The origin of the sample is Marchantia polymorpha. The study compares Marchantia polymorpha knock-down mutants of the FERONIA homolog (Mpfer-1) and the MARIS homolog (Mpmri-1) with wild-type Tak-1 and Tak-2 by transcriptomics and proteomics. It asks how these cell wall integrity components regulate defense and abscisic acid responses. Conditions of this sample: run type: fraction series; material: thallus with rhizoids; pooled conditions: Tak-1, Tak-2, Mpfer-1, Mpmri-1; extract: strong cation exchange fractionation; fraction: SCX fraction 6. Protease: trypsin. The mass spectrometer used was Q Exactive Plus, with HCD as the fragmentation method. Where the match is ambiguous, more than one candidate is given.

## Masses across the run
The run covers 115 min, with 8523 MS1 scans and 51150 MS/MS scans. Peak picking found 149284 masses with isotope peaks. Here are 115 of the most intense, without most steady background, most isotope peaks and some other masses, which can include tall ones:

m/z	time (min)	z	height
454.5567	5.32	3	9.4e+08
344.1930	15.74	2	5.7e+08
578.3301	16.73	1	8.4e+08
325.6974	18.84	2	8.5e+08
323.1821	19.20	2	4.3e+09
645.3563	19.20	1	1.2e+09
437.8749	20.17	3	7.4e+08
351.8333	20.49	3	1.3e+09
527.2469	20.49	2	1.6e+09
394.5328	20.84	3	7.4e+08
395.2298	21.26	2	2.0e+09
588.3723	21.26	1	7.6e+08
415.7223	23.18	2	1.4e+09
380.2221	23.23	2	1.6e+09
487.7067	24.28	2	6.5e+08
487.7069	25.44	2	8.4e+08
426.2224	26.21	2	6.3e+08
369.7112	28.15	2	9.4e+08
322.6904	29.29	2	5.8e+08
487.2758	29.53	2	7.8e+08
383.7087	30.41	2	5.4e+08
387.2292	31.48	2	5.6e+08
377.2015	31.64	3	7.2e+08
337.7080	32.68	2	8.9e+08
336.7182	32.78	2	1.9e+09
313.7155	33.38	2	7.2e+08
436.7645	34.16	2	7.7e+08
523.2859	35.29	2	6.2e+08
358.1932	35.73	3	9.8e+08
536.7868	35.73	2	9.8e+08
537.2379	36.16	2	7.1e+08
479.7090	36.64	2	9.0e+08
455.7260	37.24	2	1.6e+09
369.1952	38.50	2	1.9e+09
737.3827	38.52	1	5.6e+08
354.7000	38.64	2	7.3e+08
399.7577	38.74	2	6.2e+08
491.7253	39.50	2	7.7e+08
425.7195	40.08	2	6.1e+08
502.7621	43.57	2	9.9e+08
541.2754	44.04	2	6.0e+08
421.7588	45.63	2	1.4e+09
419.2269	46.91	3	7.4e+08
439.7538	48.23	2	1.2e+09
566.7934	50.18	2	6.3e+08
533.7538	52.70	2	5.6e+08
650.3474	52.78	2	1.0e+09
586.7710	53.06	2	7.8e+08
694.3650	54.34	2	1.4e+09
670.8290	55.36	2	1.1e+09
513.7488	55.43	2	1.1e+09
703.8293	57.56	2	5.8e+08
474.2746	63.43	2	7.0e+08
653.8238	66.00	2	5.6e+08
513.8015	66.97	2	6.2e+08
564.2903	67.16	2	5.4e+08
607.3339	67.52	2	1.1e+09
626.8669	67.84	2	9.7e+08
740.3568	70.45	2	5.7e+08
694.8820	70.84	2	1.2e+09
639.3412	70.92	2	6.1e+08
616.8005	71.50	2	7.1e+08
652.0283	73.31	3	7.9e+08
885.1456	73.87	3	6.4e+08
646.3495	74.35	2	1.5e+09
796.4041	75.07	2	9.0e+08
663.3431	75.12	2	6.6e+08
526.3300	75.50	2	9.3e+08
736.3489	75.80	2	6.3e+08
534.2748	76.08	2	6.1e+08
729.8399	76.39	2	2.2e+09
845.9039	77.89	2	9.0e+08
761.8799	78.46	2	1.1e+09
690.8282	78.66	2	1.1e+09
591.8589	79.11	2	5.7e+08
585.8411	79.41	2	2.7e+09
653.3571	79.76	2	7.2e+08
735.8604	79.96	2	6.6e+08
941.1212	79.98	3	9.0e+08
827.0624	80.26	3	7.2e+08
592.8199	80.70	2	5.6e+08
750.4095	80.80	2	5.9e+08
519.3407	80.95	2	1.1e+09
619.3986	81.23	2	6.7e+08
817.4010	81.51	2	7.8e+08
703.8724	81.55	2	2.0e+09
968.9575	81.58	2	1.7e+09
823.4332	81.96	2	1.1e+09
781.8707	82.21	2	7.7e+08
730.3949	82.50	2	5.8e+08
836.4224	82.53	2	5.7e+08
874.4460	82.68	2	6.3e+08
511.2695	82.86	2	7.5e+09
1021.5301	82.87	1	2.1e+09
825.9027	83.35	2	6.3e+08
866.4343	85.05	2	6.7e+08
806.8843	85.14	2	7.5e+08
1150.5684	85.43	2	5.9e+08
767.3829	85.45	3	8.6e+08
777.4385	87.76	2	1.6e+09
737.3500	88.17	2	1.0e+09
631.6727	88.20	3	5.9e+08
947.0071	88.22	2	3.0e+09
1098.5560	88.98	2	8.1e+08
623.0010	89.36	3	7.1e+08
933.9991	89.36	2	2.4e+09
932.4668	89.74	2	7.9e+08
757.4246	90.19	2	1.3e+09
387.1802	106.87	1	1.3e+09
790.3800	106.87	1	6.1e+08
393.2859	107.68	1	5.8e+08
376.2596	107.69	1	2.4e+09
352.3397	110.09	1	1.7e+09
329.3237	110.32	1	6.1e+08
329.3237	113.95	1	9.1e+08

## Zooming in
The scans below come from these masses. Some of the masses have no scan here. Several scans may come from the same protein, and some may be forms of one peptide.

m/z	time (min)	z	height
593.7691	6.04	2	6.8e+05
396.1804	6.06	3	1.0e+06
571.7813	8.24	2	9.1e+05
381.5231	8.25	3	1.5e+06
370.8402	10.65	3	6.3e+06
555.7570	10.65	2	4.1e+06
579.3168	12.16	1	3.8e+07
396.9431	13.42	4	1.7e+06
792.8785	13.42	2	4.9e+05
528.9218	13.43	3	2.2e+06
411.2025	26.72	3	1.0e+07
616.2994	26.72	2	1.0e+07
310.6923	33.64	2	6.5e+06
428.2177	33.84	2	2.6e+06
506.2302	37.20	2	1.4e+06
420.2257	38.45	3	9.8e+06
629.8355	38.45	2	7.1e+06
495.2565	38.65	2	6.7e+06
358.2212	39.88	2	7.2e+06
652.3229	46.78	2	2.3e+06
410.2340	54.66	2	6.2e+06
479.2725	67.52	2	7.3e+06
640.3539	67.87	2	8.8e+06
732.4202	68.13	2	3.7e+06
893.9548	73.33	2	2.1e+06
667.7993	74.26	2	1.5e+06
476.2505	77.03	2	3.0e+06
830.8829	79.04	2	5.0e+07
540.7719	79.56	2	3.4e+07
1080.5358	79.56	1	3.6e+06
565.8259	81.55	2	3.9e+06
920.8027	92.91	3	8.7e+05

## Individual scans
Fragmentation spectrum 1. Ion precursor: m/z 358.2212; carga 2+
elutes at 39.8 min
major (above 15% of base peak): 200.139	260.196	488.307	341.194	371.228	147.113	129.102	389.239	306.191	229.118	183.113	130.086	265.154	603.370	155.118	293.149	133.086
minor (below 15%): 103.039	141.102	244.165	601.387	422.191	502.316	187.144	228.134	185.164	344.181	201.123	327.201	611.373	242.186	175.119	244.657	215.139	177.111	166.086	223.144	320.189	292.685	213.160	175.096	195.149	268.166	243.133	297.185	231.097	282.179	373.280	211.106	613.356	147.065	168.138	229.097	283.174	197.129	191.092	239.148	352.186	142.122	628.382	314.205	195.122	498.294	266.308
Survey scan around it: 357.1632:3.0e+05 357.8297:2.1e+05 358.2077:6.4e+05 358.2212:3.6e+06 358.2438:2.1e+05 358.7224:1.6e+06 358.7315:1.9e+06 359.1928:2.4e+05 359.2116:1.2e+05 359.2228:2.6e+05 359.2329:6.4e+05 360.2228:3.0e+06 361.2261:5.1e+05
Matches: not identified

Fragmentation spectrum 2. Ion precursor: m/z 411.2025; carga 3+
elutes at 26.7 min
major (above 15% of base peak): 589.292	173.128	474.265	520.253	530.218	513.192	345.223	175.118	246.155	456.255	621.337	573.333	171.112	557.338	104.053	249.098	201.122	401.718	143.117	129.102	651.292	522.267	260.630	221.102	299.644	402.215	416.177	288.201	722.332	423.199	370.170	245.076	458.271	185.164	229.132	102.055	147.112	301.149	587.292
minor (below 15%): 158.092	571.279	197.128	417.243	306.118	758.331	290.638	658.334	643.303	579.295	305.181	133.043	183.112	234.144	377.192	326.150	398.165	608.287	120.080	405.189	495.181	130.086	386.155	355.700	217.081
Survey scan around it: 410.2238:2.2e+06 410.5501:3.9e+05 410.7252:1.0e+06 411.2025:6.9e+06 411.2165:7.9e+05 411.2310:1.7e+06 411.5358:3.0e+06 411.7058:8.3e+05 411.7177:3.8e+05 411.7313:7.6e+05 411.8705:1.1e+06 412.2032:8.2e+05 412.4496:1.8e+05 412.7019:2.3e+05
Matches:
#1 KGDDNLDEVAR (confidence 99%)
From: S1 motif domain-containing protein (AXG93_2997s1190, A0A176VSC3)
Fragment annotation: {"175.118": "y1", "246.155": "y2", "345.223": "y3", "474.265": "y4", "589.292": "y5", "301.149": "b3", "416.177": "b4", "530.218": "b5", "643.303": "b6", "758.331": "b7", "158.092": "y1-NH3", "229.132": "y2-NH3", "456.255": "y4-H2O", "571.279": "y5-H2O", "398.165": "b4-H2O", "513.192": "b5-NH3", "102.055": "immonium E"}

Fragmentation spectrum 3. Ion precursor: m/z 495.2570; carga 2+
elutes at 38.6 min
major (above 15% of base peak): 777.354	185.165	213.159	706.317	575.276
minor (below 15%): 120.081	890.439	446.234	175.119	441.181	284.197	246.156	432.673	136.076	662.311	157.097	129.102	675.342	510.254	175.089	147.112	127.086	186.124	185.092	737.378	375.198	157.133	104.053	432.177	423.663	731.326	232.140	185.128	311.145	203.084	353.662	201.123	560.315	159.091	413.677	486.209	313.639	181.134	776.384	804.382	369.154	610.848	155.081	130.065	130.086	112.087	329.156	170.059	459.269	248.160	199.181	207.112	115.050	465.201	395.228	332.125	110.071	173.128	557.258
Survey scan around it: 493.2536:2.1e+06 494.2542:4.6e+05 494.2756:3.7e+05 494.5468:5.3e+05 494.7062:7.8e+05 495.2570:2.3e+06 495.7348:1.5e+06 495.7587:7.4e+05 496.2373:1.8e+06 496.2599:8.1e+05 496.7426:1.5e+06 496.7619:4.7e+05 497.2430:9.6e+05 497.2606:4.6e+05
Matches:
#1 VLAMEAEAR (confidence 99%)
From: S1 motif domain-containing protein (AXG93_2997s1190, A0A176VSC3)
Fragment annotation: {"175.119": "y1", "246.156": "y2", "375.198": "y3", "446.234": "y4", "575.276": "y5", "706.317": "y6", "353.662": "y6 2+", "777.354": "y7", "890.439": "y8", "213.159": "b2", "284.197": "b3", "185.165": "a2", "157.133": "internal LA-CO", "175.089": "internal AM-CO", "185.128": "internal LA", "203.084": "internal AM", "332.125": "internal AME", "104.053": "immonium M", "112.087": "immonium R-NH3"}

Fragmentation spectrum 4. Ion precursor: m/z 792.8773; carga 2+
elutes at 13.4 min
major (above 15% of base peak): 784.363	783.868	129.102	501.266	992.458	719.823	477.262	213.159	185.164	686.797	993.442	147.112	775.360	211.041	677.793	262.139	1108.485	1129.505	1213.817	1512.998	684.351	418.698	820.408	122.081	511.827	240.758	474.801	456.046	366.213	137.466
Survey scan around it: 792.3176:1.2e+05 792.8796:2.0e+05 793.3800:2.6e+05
Matches:
#1 LVENHGDVEDSKDK (confidence 99%)
From: Trafficking protein particle complex subunit 13 (MARPO_0122s0006, A0A2R6W9P0)
Fragment annotation: {"147.112": "y1", "262.139": "y2", "477.262": "y4", "820.408": "y7", "992.458": "y9", "1129.505": "y10", "686.797": "y12 2+", "213.159": "b2", "1108.485": "b10", "719.823": "b13 2+", "129.102": "y1-H2O", "677.793": "y12-H2O 2+", "185.164": "a2", "783.868": "precursor-H2O 2+", "784.363": "precursor-NH3 2+"}

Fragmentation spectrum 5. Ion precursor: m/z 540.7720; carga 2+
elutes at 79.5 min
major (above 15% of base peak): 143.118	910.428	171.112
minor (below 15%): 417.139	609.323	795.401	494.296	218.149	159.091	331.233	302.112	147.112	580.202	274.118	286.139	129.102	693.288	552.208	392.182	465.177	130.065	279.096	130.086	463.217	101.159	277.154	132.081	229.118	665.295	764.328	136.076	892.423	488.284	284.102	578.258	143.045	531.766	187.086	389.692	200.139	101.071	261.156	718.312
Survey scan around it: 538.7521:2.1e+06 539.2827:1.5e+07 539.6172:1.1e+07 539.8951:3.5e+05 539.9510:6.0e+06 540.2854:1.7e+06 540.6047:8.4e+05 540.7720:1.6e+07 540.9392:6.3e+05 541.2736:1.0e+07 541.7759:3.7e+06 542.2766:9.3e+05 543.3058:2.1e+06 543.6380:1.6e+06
Matches:
#1 GIDWDYLAK (confidence 99%)
From: Zn-dependent PLC domain-containing protein (AXG93_3242s1490, A0A176WK08)
Fragment annotation: {"147.112": "y1", "218.149": "y2", "331.233": "y3", "494.296": "y4", "609.323": "y5", "795.401": "y6", "910.428": "y7", "171.112": "b2", "286.139": "b3", "129.102": "y1-H2O", "130.086": "y1-NH3", "200.139": "y2-H2O", "389.692": "y6-NH3 2+", "892.423": "y7-H2O", "143.118": "a2", "531.766": "precursor-H2O 2+", "229.118": "internal ID", "274.118": "internal DW-CO", "277.154": "internal YL", "279.096": "internal DY", "302.112": "internal DW", "392.182": "internal DYL", "417.139": "internal DWD", "463.217": "internal DYLA", "465.177": "internal WDY", "578.258": "internal WDYL", "580.202": "internal DWDY", "136.076": "immonium Y", "159.091": "immonium W"}

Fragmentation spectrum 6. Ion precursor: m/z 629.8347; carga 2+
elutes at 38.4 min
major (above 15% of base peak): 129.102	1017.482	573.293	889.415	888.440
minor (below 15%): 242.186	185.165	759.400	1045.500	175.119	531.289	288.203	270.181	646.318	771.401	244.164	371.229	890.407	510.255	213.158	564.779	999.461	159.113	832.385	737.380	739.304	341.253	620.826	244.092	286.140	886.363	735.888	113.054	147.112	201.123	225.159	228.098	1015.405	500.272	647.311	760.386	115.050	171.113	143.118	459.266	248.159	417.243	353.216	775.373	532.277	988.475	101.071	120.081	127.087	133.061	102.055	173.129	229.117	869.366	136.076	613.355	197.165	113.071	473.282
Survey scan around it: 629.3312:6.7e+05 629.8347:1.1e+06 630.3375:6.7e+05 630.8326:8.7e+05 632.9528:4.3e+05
Matches:
#1 LKEEIDNEIR (confidence 99%)
From: Zn-dependent PLC domain-containing protein (AXG93_3242s1490, A0A176WK08)
Fragment annotation: {"175.119": "y1", "288.203": "y2", "417.243": "y3", "531.289": "y4", "646.318": "y5", "759.400": "y6", "888.440": "y7", "1017.482": "y8", "573.293": "y9 2+", "242.186": "b2", "371.229": "b3", "500.272": "b4", "613.355": "b5", "564.779": "y9-NH3 2+", "225.159": "b2-NH3", "353.216": "b3-H2O", "620.826": "precursor-H2O 2+", "201.123": "internal ID-CO", "229.117": "internal ID", "244.092": "internal NE", "102.055": "immonium E"}

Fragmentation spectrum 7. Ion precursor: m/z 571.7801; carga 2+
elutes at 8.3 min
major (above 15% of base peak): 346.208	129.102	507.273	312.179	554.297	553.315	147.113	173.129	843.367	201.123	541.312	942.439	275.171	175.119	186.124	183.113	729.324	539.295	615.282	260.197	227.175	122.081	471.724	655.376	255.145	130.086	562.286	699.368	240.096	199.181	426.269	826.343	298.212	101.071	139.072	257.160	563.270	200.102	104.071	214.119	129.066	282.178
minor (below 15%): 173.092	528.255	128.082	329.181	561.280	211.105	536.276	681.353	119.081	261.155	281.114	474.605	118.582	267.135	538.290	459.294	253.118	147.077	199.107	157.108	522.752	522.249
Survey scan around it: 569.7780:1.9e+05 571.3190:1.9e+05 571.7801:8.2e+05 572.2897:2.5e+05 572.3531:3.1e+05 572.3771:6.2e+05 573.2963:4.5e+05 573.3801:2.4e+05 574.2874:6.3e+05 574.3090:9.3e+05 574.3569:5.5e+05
Matches:
#1 VTVNNSTDHR (confidence 99%)
From: Trafficking protein particle complex subunit 13 (MARPO_0122s0006, A0A2R6W9P0)
Fragment annotation: {"175.119": "y1", "312.179": "y2", "528.255": "y4", "615.282": "y5", "729.324": "y6", "843.367": "y7", "942.439": "y8", "471.724": "y8 2+", "522.249": "y9 2+", "201.123": "b2", "157.108": "y1-H2O", "826.343": "y7-NH3", "183.113": "b2-H2O", "282.178": "b3-H2O", "173.129": "a2", "563.270": "precursor-NH3 2+", "522.752": "y9 2+ 13C"}

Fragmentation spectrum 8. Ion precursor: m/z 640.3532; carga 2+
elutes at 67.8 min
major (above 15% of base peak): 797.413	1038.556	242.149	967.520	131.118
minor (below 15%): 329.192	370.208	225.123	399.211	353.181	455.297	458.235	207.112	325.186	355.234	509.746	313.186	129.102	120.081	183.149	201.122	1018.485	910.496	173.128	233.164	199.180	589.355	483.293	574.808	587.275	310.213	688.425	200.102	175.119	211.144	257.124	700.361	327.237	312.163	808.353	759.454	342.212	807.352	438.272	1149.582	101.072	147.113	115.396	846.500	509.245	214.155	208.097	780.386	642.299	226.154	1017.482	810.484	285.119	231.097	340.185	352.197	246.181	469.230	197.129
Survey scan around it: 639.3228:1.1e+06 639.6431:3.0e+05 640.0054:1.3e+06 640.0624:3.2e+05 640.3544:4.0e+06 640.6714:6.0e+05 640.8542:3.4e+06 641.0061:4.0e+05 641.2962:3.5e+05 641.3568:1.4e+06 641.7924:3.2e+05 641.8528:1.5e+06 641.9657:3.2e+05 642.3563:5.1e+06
Matches:
#1 LQAGLPLEEPGR (confidence 99%)
From: S1 motif domain-containing protein (AXG93_2997s1190, A0A176VSC3)
Fragment annotation: {"175.119": "y1", "329.192": "y3", "458.235": "y4", "587.275": "y5", "700.361": "y6", "797.413": "y7", "399.211": "y7 2+", "910.496": "y8", "967.520": "y9", "1038.556": "y10", "242.149": "b2", "313.186": "b3", "370.208": "b4", "483.293": "b5", "312.163": "y3-NH3", "780.386": "y7-NH3", "1149.582": "y11-NH3", "574.808": "y11-H2O 2+", "225.123": "b2-NH3", "352.197": "b4-H2O", "353.181": "b4-NH3", "214.155": "a2", "342.212": "a4", "455.297": "a5", "183.149": "internal LP-CO", "200.102": "internal QA", "211.144": "internal LP", "257.124": "internal QAG", "340.185": "internal PLE", "469.230": "internal PLEE", "101.072": "immonium Q"}

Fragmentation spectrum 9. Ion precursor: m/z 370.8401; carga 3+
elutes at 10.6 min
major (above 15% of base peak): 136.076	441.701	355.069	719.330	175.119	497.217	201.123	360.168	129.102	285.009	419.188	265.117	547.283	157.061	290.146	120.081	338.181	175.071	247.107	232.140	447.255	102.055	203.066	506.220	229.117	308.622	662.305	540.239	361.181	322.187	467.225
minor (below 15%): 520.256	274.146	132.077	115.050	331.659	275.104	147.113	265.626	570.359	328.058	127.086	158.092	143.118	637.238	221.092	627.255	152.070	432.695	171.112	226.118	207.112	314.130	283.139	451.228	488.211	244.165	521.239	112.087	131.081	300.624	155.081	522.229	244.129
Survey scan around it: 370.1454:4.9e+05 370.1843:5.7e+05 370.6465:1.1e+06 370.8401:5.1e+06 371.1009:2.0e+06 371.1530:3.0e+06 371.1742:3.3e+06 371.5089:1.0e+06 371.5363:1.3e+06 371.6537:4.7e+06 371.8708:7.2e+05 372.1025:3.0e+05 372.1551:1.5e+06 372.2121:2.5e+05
Matches:
#1 VEYGDKEDR (confidence 99%)
From: S1 motif domain-containing protein (AXG93_2997s1190, A0A176VSC3)
Fragment annotation: {"175.119": "y1", "290.146": "y2", "419.188": "y3", "547.283": "y4", "274.146": "y4 2+", "662.305": "y5", "331.659": "y5 2+", "719.330": "y6", "360.168": "y6 2+", "441.701": "y7 2+", "506.220": "y8 2+", "229.117": "b2", "158.092": "y1-NH3", "432.695": "y7-H2O 2+", "497.217": "y8-H2O 2+", "201.123": "a2", "221.092": "internal YG", "244.129": "internal DK", "102.055": "immonium E", "112.087": "immonium R-NH3", "136.076": "immonium Y"}

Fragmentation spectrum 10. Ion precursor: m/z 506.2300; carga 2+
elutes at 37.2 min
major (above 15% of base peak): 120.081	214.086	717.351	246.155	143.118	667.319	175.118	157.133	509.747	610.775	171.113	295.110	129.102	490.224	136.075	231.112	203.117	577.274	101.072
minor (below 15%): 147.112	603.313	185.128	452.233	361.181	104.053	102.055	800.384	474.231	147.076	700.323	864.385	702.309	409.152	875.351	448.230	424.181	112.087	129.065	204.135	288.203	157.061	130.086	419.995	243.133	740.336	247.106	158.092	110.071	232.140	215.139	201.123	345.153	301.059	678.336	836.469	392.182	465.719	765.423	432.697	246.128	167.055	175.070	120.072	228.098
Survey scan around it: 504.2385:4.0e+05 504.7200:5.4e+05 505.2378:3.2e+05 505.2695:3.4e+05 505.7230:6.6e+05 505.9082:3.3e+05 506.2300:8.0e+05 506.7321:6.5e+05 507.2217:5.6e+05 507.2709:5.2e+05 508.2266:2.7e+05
Matches:
#1 FM(ox)NLEDAR (confidence 99%)
From: S1 motif domain-containing protein (AXG93_2997s1190, A0A176VSC3)
Fragment annotation: {"175.118": "y1", "246.155": "y2", "361.181": "y3", "490.224": "y4", "603.313": "y5", "717.351": "y6", "864.385": "y7", "432.697": "y7 2+", "295.110": "b2", "409.152": "b3", "158.092": "y1-NH3", "700.323": "y6-NH3", "800.384": "y7-CH4SO", "424.181": "y7-NH3 2+", "231.112": "b2-CH4SO", "345.153": "b3-CH4SO", "702.309": "b6-CH4SO", "474.231": "precursor-CH4SO 2+", "102.055": "immonium E", "104.053": "immonium M", "112.087": "immonium R-NH3", "120.081": "immonium F"}

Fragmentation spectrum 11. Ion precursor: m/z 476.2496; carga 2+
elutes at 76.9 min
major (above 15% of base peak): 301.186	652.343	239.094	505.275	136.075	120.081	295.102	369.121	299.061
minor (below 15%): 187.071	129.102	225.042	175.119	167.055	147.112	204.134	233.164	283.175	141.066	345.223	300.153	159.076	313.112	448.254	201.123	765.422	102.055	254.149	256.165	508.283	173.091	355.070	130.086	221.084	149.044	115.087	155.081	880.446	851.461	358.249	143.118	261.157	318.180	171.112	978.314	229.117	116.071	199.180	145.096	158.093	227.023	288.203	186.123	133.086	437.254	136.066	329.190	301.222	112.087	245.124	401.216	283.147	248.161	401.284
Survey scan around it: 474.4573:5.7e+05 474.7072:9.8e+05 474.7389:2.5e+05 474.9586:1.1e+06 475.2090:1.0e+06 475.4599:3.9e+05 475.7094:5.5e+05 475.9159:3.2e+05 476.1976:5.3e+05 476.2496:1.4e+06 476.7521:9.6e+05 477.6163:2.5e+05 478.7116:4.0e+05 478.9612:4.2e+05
Matches:
#1 ADIFGFPGK (confidence 99%)
From: Pherophorin domain-containing protein (MARPO_0082s0019, A0A2R6WJX8)
Fragment annotation: {"147.112": "y1", "204.134": "y2", "301.186": "y3", "448.254": "y4", "505.275": "y5", "652.343": "y6", "765.422": "y7", "880.446": "y8", "187.071": "b2", "300.153": "b3", "129.102": "y1-H2O", "130.086": "y1-NH3", "186.123": "y2-H2O", "283.175": "y3-H2O", "159.076": "a2", "155.081": "internal PG", "201.123": "internal DI-CO", "229.117": "internal DI", "233.164": "internal IF-CO", "261.157": "internal IF", "318.180": "internal IFG", "120.081": "immonium F"}

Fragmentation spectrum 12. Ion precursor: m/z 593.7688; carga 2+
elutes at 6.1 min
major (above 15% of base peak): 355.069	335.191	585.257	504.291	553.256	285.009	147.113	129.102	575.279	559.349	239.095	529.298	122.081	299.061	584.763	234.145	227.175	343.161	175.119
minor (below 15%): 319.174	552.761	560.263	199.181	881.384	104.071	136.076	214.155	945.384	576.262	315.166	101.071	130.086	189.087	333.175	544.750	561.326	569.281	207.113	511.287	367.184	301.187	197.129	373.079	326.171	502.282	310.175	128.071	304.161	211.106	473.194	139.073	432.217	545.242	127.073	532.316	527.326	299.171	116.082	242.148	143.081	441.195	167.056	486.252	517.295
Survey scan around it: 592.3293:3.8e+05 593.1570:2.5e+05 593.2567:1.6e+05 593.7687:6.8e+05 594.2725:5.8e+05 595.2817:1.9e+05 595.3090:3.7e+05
Matches:
#1 QLNDM(ox)HQER (confidence 90%)
From: S1 motif domain-containing protein (AXG93_2997s1190, A0A176VSC3)
Fragment annotation: {"175.119": "y1", "304.161": "y2", "432.217": "y3", "569.281": "y4", "945.384": "y7", "473.194": "y7 2+", "242.148": "b2", "881.384": "y7-CH4SO", "441.195": "y7-CH4SO 2+", "101.071": "a1", "214.155": "a2", "584.763": "precursor-H2O 2+", "585.257": "precursor-NH3 2+"}

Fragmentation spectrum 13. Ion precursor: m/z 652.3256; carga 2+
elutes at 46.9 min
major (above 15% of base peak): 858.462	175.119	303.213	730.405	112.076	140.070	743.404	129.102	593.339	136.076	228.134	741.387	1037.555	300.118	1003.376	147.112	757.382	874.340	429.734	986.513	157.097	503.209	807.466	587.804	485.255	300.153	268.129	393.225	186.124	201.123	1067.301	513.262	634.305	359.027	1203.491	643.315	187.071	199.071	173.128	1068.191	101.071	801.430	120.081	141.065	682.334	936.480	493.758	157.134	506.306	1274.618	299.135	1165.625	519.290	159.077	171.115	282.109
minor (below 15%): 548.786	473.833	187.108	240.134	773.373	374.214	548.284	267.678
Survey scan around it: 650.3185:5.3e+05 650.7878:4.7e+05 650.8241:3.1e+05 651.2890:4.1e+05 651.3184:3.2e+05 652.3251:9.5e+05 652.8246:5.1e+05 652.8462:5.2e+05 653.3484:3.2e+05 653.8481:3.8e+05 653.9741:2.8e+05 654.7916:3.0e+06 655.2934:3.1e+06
Matches:
#1 (ac)-SSTQGAHSLAFR (confidence 99%)
From: Trafficking protein particle complex subunit 13 (MARPO_0122s0006, A0A2R6W9P0)
Fragment annotation: {"175.119": "y1", "393.225": "y3", "506.306": "y4", "593.339": "y5", "730.405": "y6", "801.430": "y7", "858.462": "y8", "429.734": "y8 2+", "986.513": "y9", "493.758": "y9 2+", "587.804": "y11 2+", "503.209": "b5", "485.255": "y9-NH3 2+", "199.071": "b2-H2O", "300.118": "b3-H2O", "643.315": "precursor-H2O 2+", "101.071": "immonium Q", "120.081": "immonium F"}

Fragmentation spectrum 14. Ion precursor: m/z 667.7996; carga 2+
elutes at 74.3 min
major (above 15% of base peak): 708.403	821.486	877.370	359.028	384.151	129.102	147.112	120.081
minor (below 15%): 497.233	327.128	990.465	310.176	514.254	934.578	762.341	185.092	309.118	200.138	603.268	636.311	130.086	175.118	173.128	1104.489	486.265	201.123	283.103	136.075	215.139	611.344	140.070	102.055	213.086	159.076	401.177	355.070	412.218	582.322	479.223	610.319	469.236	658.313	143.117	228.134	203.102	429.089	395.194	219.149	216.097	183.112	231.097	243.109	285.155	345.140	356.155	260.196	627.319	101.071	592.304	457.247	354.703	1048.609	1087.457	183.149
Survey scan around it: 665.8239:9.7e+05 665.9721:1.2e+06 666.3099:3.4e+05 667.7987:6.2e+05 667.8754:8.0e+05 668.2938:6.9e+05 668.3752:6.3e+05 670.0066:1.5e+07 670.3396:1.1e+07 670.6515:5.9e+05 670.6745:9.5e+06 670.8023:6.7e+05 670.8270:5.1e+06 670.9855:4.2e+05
Matches:
#1 ETNIDW(diox)SFYK (confidence 85%)
#2 something unlisted (confidence 15%)
From: Zn-dependent PLC domain-containing protein (AXG93_3242s1490, A0A176WK08)
Fragment annotation: {"147.112": "y1", "310.176": "y2", "457.247": "y3", "762.341": "y5", "877.370": "y6", "990.465": "y7", "1104.489": "y8", "603.268": "y9 2+", "231.097": "b2", "345.140": "b3", "129.102": "y1-H2O", "130.086": "y1-NH3", "1087.457": "y8-NH3", "213.086": "b2-H2O", "327.128": "b3-H2O", "102.055": "a1", "203.102": "a2", "120.081": "immonium F", "136.075": "immonium Y"}

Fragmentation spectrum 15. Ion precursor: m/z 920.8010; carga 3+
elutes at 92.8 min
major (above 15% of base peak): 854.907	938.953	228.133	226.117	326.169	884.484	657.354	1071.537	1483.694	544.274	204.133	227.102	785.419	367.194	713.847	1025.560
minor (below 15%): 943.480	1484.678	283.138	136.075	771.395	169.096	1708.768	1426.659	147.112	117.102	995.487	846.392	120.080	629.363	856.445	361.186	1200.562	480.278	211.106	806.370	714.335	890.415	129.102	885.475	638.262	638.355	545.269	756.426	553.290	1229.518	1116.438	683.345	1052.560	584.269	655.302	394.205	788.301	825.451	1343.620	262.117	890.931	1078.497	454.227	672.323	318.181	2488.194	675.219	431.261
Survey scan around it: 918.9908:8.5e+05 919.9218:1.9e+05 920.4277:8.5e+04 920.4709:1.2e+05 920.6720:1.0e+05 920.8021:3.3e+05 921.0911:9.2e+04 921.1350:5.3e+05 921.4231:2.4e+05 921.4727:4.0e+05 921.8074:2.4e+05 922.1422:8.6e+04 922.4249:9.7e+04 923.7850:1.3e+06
Matches:
#1 VQPEVFALPAPQGPEEGASAFSALYGK (confidence 99%)
From: WD repeat-containing protein 75 second beta-propeller domain-containing protein (AXG93_3678s1020, A0A176W9P8)
Fragment annotation: {"147.112": "y1", "204.133": "y2", "367.194": "y3", "480.278": "y4", "638.355": "y6", "785.419": "y7", "856.445": "y8", "943.480": "y9", "1071.537": "y11", "1200.562": "y12", "1426.659": "y14", "713.847": "y14 2+", "1483.694": "y15", "806.370": "y16 2+", "854.907": "y17 2+", "890.415": "y18 2+", "938.953": "y19 2+", "995.487": "y20 2+", "228.133": "b2", "454.227": "b4", "553.290": "b5", "771.395": "b7", "884.484": "b8", "1052.560": "b10", "129.102": "y1-H2O", "846.392": "y17-NH3 2+", "211.106": "b2-NH3", "683.345": "b6-NH3", "169.096": "internal PA", "226.117": "internal QP", "227.102": "internal PE", "283.138": "internal PQG", "318.181": "internal VFA", "326.169": "internal PEV", "394.205": "internal PAPQ", "431.261": "internal VFAL", "544.274": "internal PEVFA", "657.354": "internal PEVFAL", "120.080": "immonium F", "136.075": "immonium Y"}

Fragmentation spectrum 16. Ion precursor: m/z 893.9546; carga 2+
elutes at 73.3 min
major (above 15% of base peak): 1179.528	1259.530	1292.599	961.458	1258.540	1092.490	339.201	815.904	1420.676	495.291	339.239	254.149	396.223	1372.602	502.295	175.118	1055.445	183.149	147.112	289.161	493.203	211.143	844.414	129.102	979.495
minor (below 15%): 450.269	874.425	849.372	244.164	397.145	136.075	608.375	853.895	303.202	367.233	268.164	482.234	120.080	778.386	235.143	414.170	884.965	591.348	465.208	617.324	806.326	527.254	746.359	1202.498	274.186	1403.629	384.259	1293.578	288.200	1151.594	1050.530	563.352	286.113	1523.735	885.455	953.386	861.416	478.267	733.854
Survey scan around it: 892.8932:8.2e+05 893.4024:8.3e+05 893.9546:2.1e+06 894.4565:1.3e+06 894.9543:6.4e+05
Matches:
#1 VGPLQISMSQEDAQGVK (confidence 99%)
From: Trafficking protein particle complex subunit 13 (MARPO_0122s0006, A0A2R6W9P0)
Fragment annotation: {"147.112": "y1", "303.202": "y3", "502.295": "y5", "617.324": "y6", "746.359": "y7", "874.425": "y8", "961.458": "y9", "1092.490": "y10", "1179.528": "y11", "1292.599": "y12", "1420.676": "y13", "815.904": "y15 2+", "844.414": "y16 2+", "254.149": "b3", "367.233": "b4", "495.291": "b5", "608.375": "b6", "1403.629": "y13-NH3", "478.267": "b5-NH3", "591.348": "b6-NH3", "129.102": "a2", "339.239": "a4", "183.149": "internal PL-CO", "211.143": "internal PL", "268.164": "internal GPL", "339.201": "internal PLQ", "396.223": "internal GPLQ"}
Likely co-fragmented peptide: GGGNQIGFTFSDEADGGR, 2+, precursor 892.90. Ions: y1 175.118, b4 286.113, y3 289.161, b5 414.170, b6 527.254, y8 806.326

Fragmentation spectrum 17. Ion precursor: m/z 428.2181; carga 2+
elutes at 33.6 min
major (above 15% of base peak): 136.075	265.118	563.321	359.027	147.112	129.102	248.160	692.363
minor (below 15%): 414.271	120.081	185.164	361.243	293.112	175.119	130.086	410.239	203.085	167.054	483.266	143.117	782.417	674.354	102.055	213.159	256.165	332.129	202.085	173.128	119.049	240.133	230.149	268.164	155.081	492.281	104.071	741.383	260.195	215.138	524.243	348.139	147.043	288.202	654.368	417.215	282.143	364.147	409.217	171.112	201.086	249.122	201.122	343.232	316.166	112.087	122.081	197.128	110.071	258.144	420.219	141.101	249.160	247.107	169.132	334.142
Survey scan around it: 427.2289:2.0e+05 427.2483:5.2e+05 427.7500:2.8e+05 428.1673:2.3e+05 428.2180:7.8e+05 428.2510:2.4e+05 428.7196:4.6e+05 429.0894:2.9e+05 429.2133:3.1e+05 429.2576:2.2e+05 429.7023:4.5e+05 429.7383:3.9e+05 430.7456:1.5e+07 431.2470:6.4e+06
Matches:
#1 YEAMLTK (confidence 99%)
From: Zn-dependent PLC domain-containing protein (AXG93_3242s1490, A0A176WK08)
Fragment annotation: {"147.112": "y1", "248.160": "y2", "361.243": "y3", "492.281": "y4", "563.321": "y5", "692.363": "y6", "293.112": "b2", "364.147": "b3", "129.102": "y1-H2O", "130.086": "y1-NH3", "230.149": "y2-H2O", "343.232": "y3-H2O", "674.354": "y6-H2O", "265.118": "a2", "197.128": "internal LT-H2O", "201.086": "internal EA", "203.085": "internal AM", "215.138": "internal LT", "316.166": "internal AML", "332.129": "internal EAM", "417.215": "internal AMLT", "102.055": "immonium E", "136.075": "immonium Y"}

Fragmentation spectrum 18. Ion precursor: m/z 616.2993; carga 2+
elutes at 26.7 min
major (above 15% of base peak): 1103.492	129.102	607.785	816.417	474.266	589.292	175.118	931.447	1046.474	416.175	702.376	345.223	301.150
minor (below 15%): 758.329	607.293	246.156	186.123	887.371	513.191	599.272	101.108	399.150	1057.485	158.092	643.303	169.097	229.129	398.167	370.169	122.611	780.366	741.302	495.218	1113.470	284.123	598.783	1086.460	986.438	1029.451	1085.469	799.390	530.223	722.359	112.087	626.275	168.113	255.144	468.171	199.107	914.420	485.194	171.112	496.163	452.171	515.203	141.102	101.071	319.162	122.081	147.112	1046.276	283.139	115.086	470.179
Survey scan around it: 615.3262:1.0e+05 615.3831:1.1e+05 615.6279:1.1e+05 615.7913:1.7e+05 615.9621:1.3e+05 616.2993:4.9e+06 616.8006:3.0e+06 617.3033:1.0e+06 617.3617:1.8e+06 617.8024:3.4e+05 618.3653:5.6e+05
The same neutral mass as scan 2, in a different charge state and at about the same time. The peaks in common include scan 2's b5, b6, b7, y1, y2, y3, y4 and y5.
Matches:
#1 KGDDNLDEVAR (confidence 99%)
From: S1 motif domain-containing protein (AXG93_2997s1190, A0A176VSC3)
Fragment annotation: {"175.118": "y1", "246.156": "y2", "345.223": "y3", "474.266": "y4", "589.292": "y5", "702.376": "y6", "816.417": "y7", "931.447": "y8", "1046.474": "y9", "1103.492": "y10", "186.123": "b2", "301.150": "b3", "416.175": "b4", "530.223": "b5", "643.303": "b6", "758.329": "b7", "887.371": "b8", "986.438": "b9", "1057.485": "b10", "158.092": "y1-NH3", "229.129": "y2-NH3", "799.390": "y7-NH3", "914.420": "y8-NH3", "1029.451": "y9-NH3", "1086.460": "y10-NH3", "168.113": "b2-H2O", "169.097": "b2-NH3", "283.139": "b3-H2O", "284.123": "b3-NH3", "398.167": "b4-H2O", "399.150": "b4-NH3", "513.191": "b5-NH3", "626.275": "b6-NH3", "741.302": "b7-NH3", "101.108": "a1", "607.293": "precursor-H2O 2+", "607.785": "precursor-NH3 2+", "171.112": "internal VA", "112.087": "immonium R-NH3"}

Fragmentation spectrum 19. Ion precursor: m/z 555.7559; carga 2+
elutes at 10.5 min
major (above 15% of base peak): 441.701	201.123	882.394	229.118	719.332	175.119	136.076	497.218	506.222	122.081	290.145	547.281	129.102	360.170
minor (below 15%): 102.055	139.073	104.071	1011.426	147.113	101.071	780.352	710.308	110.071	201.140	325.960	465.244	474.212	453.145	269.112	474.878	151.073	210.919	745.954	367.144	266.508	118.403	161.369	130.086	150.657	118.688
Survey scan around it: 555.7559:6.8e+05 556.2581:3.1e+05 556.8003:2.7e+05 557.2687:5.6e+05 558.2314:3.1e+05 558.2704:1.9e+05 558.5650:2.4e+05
The same neutral mass as scan 9, in a different charge state and at about the same time. The peaks in common include scan 9's b2, y1, y2, y4, y6, y6 2+, y7 2+ and y8 2+.
Matches:
#1 VEYGDKEDR (confidence 99%)
From: S1 motif domain-containing protein (AXG93_2997s1190, A0A176VSC3)
Fragment annotation: {"175.119": "y1", "290.145": "y2", "547.281": "y4", "719.332": "y6", "360.170": "y6 2+", "882.394": "y7", "441.701": "y7 2+", "506.222": "y8 2+", "229.118": "b2", "497.218": "y8-H2O 2+", "201.123": "a2", "102.055": "immonium E", "136.076": "immonium Y"}

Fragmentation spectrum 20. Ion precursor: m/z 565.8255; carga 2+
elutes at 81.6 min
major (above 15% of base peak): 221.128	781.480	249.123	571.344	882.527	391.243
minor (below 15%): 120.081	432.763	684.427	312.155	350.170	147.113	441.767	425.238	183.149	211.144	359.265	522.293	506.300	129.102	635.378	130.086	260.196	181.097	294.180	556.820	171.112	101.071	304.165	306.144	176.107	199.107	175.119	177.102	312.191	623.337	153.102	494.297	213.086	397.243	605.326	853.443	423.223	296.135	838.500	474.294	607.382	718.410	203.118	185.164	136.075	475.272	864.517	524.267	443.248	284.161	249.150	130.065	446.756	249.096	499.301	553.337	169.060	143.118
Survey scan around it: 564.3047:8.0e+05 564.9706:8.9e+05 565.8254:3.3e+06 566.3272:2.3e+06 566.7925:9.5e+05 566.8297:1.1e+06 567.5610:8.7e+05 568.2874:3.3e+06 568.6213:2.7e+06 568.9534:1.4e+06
Matches:
#1 TFTPLPDVLK (confidence 99%)
From: WD repeat-containing protein 75 second beta-propeller domain-containing protein (AXG93_3678s1020, A0A176W9P8)
Fragment annotation: {"147.113": "y1", "260.196": "y2", "359.265": "y3", "474.294": "y4", "571.344": "y5", "684.427": "y6", "781.480": "y7", "391.243": "y7 2+", "882.527": "y8", "441.767": "y8 2+", "249.123": "b2", "350.170": "b3", "129.102": "y1-H2O", "130.086": "y1-NH3", "553.337": "y5-H2O", "864.517": "y8-H2O", "432.763": "y8-H2O 2+", "506.300": "y9-H2O 2+", "853.443": "b8-H2O", "221.128": "a2", "556.820": "precursor-H2O 2+", "171.112": "internal TP-CO", "181.097": "internal TP-H2O", "183.149": "internal PL-CO", "199.107": "internal TP", "211.144": "internal PL", "213.086": "internal PD", "294.180": "internal TPL-H2O", "312.155": "internal PDV", "312.191": "internal TPL", "423.223": "internal PLPD", "425.238": "internal LPDV", "522.293": "internal PLPDV", "635.378": "internal PLPDVL", "120.081": "immonium F"}

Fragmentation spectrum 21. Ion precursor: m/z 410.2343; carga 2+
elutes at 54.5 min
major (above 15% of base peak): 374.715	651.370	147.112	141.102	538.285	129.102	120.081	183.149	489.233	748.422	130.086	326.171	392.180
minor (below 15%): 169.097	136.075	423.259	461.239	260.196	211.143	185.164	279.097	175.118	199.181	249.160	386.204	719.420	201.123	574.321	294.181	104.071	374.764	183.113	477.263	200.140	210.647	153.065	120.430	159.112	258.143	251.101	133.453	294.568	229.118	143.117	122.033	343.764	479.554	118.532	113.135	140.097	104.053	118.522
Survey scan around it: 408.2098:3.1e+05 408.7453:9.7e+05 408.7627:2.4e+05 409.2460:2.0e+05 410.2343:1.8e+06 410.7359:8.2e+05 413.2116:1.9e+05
Matches:
#1 APLDYIK (confidence 99%)
From: Trafficking protein particle complex subunit 13 (MARPO_0122s0006, A0A2R6W9P0)
Fragment annotation: {"147.112": "y1", "260.196": "y2", "423.259": "y3", "538.285": "y4", "651.370": "y5", "748.422": "y6", "374.715": "y6 2+", "169.097": "b2", "129.102": "y1-H2O", "130.086": "y1-NH3", "141.102": "a2", "183.149": "internal PL-CO", "201.123": "internal LD-CO", "211.143": "internal PL", "229.118": "internal LD", "251.101": "internal DY-CO", "279.097": "internal DY", "326.171": "internal PLD", "392.180": "internal LDY", "489.233": "internal PLDY", "136.075": "immonium Y"}

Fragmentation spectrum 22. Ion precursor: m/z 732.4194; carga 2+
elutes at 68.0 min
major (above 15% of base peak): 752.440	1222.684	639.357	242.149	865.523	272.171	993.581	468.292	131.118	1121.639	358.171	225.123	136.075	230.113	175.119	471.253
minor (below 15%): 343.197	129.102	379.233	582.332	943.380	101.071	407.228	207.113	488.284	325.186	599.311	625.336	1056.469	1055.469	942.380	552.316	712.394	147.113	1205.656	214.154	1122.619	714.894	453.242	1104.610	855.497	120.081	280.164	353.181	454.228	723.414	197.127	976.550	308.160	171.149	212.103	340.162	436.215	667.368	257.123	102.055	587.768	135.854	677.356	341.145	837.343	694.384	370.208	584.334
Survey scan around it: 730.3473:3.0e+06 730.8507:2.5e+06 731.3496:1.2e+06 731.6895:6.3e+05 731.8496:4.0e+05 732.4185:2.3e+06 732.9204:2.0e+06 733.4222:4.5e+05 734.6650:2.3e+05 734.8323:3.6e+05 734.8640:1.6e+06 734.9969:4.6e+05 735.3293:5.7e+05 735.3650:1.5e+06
Matches:
#1 LQTQQILGNPVPR (confidence 99%)
From: Trafficking protein particle complex subunit 13 (MARPO_0122s0006, A0A2R6W9P0)
Fragment annotation: {"175.119": "y1", "272.171": "y2", "468.292": "y4", "582.332": "y5", "639.357": "y6", "752.440": "y7", "865.523": "y8", "993.581": "y9", "1121.639": "y10", "1222.684": "y11", "242.149": "b2", "343.197": "b3", "471.253": "b4", "599.311": "b5", "712.394": "b6", "976.550": "y9-NH3", "1104.610": "y10-NH3", "1205.656": "y11-NH3", "667.368": "y12-NH3 2+", "225.123": "b2-NH3", "325.186": "b3-H2O", "453.242": "b4-H2O", "454.228": "b4-NH3", "694.384": "b6-H2O", "214.154": "a2", "723.414": "precursor-H2O 2+", "197.127": "internal PV", "212.103": "internal NP", "230.113": "internal QT", "257.123": "internal QQ", "340.162": "internal QTQ-H2O", "358.171": "internal QTQ", "370.208": "internal QQI", "101.071": "immonium Q"}

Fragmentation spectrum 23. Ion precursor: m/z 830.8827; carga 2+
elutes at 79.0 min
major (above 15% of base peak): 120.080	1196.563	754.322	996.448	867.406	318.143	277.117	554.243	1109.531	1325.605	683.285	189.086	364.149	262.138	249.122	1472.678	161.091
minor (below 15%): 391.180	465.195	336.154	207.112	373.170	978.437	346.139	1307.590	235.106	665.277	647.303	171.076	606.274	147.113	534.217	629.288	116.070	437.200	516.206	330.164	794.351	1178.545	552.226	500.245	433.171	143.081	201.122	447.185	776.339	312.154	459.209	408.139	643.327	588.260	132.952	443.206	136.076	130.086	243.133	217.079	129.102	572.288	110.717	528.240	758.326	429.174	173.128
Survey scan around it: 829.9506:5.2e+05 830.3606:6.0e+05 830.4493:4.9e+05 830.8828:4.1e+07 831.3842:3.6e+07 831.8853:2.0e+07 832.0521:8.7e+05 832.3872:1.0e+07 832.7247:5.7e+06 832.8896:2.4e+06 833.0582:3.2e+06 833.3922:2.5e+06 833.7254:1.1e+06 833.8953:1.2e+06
Matches:
#1 TSFESLEIAEYEDK (confidence 99%)
From: Zn-dependent PLC domain-containing protein (AXG93_3242s1490, A0A176WK08)
Fragment annotation: {"147.113": "y1", "262.138": "y2", "391.180": "y3", "554.243": "y4", "683.285": "y5", "754.322": "y6", "867.406": "y7", "996.448": "y8", "1109.531": "y9", "1196.563": "y10", "1325.605": "y11", "1472.678": "y12", "189.086": "b2", "336.154": "b3", "465.195": "b4", "552.226": "b5", "794.351": "b7", "129.102": "y1-H2O", "130.086": "y1-NH3", "373.170": "y3-H2O", "665.277": "y5-H2O", "978.437": "y8-H2O", "1178.545": "y10-H2O", "1307.590": "y11-H2O", "171.076": "b2-H2O", "318.143": "b3-H2O", "447.185": "b4-H2O", "534.217": "b5-H2O", "647.303": "b6-H2O", "776.339": "b7-H2O", "161.091": "a2", "437.200": "a4", "173.128": "internal SL-CO", "201.122": "internal SL", "207.112": "internal SF-CO", "217.079": "internal ES", "235.106": "internal SF", "243.133": "internal LE", "249.122": "internal FE-CO", "277.117": "internal FE", "312.154": "internal ESL-H2O", "330.164": "internal ESL", "346.139": "internal SFE-H2O", "364.149": "internal SFE", "408.139": "internal YED", "459.209": "internal ESLE", "120.080": "immonium F", "136.076": "immonium Y"}

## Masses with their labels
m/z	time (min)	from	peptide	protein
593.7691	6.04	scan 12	QLNDM(ox)HQER	S1 motif domain-containing protein (A0A176VSC3)
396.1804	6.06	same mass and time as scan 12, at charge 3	QLNDM(ox)HQER	S1 motif domain-containing protein (A0A176VSC3)
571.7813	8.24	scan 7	VTVNNSTDHR	Trafficking protein particle complex subunit 13 (A0A2R6W9P0)
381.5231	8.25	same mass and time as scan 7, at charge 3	VTVNNSTDHR	Trafficking protein particle complex subunit 13 (A0A2R6W9P0)
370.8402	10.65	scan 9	VEYGDKEDR	S1 motif domain-containing protein (A0A176VSC3)
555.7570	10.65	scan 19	VEYGDKEDR	S1 motif domain-containing protein (A0A176VSC3)
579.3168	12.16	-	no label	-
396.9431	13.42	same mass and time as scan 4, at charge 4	LVENHGDVEDSKDK	Trafficking protein particle complex subunit 13 (A0A2R6W9P0)
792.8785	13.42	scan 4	LVENHGDVEDSKDK	Trafficking protein particle complex subunit 13 (A0A2R6W9P0)
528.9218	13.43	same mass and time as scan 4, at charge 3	LVENHGDVEDSKDK	Trafficking protein particle complex subunit 13 (A0A2R6W9P0)
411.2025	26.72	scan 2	KGDDNLDEVAR	S1 motif domain-containing protein (A0A176VSC3)
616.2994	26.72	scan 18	KGDDNLDEVAR	S1 motif domain-containing protein (A0A176VSC3)
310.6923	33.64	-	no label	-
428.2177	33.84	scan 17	YEAMLTK	Zn-dependent PLC domain-containing protein (A0A176WK08)
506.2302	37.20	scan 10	FM(ox)NLEDAR	S1 motif domain-containing protein (A0A176VSC3)
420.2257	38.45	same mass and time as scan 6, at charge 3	LKEEIDNEIR	Zn-dependent PLC domain-containing protein (A0A176WK08)
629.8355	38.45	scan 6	LKEEIDNEIR	Zn-dependent PLC domain-containing protein (A0A176WK08)
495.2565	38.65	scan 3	VLAMEAEAR	S1 motif domain-containing protein (A0A176VSC3)
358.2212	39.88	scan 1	no label	-
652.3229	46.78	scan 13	(ac)-SSTQGAHSLAFR	Trafficking protein particle complex subunit 13 (A0A2R6W9P0)
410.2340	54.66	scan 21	APLDYIK	Trafficking protein particle complex subunit 13 (A0A2R6W9P0)
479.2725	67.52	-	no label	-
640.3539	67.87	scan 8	LQAGLPLEEPGR	S1 motif domain-containing protein (A0A176VSC3)
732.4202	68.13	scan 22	LQTQQILGNPVPR	Trafficking protein particle complex subunit 13 (A0A2R6W9P0)
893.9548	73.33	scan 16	VGPLQISMSQEDAQGVK	Trafficking protein particle complex subunit 13 (A0A2R6W9P0)
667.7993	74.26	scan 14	ETNIDW(diox)SFYK	Zn-dependent PLC domain-containing protein (A0A176WK08)
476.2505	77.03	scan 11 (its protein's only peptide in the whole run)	ADIFGFPGK	Pherophorin domain-containing protein (A0A2R6WJX8) (rests on one peptide)
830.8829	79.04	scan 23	TSFESLEIAEYEDK	Zn-dependent PLC domain-containing protein (A0A176WK08)
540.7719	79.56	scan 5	GIDWDYLAK	Zn-dependent PLC domain-containing protein (A0A176WK08)
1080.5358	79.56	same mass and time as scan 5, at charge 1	GIDWDYLAK	Zn-dependent PLC domain-containing protein (A0A176WK08)
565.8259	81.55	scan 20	TFTPLPDVLK	WD repeat-containing protein 75 second beta-propeller domain-containing protein (A0A176W9P8)
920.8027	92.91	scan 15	VQPEVFALPAPQGPEEGASAFSALYGK	WD repeat-containing protein 75 second beta-propeller domain-containing protein (A0A176W9P8)

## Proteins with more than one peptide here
- Scans 2, 3, 8, 9, 10, 12, 18 and 19: 6 peptides of S1 motif domain-containing protein (AXG93_2997s1190, A0A176VSC3). These scans cover residues 407-417, 518-525, 533-541, 558-566, 582-593 and 686-694 of its 740 residues.
- Scans 4, 7, 13, 16, 21 and 22: 6 peptides of Trafficking protein particle complex subunit 13 (MARPO_0122s0006, A0A2R6W9P0). These scans cover residues 2-13, 45-58, 133-139, 305-317 and 341-367 of its 432 residues.
- Scans 5, 6, 14, 17 and 23: 5 peptides of Zn-dependent PLC domain-containing protein (AXG93_3242s1490, A0A176WK08). These scans cover residues 15-23, 56-65, 78-91, 100-106 and 150-159 of its 164 residues.
- Scans 15 and 20: 2 peptides of WD repeat-containing protein 75 second beta-propeller domain-containing protein (AXG93_3678s1020, A0A176W9P8). These scans cover residues 379-388 and 756-782 of its 855 residues.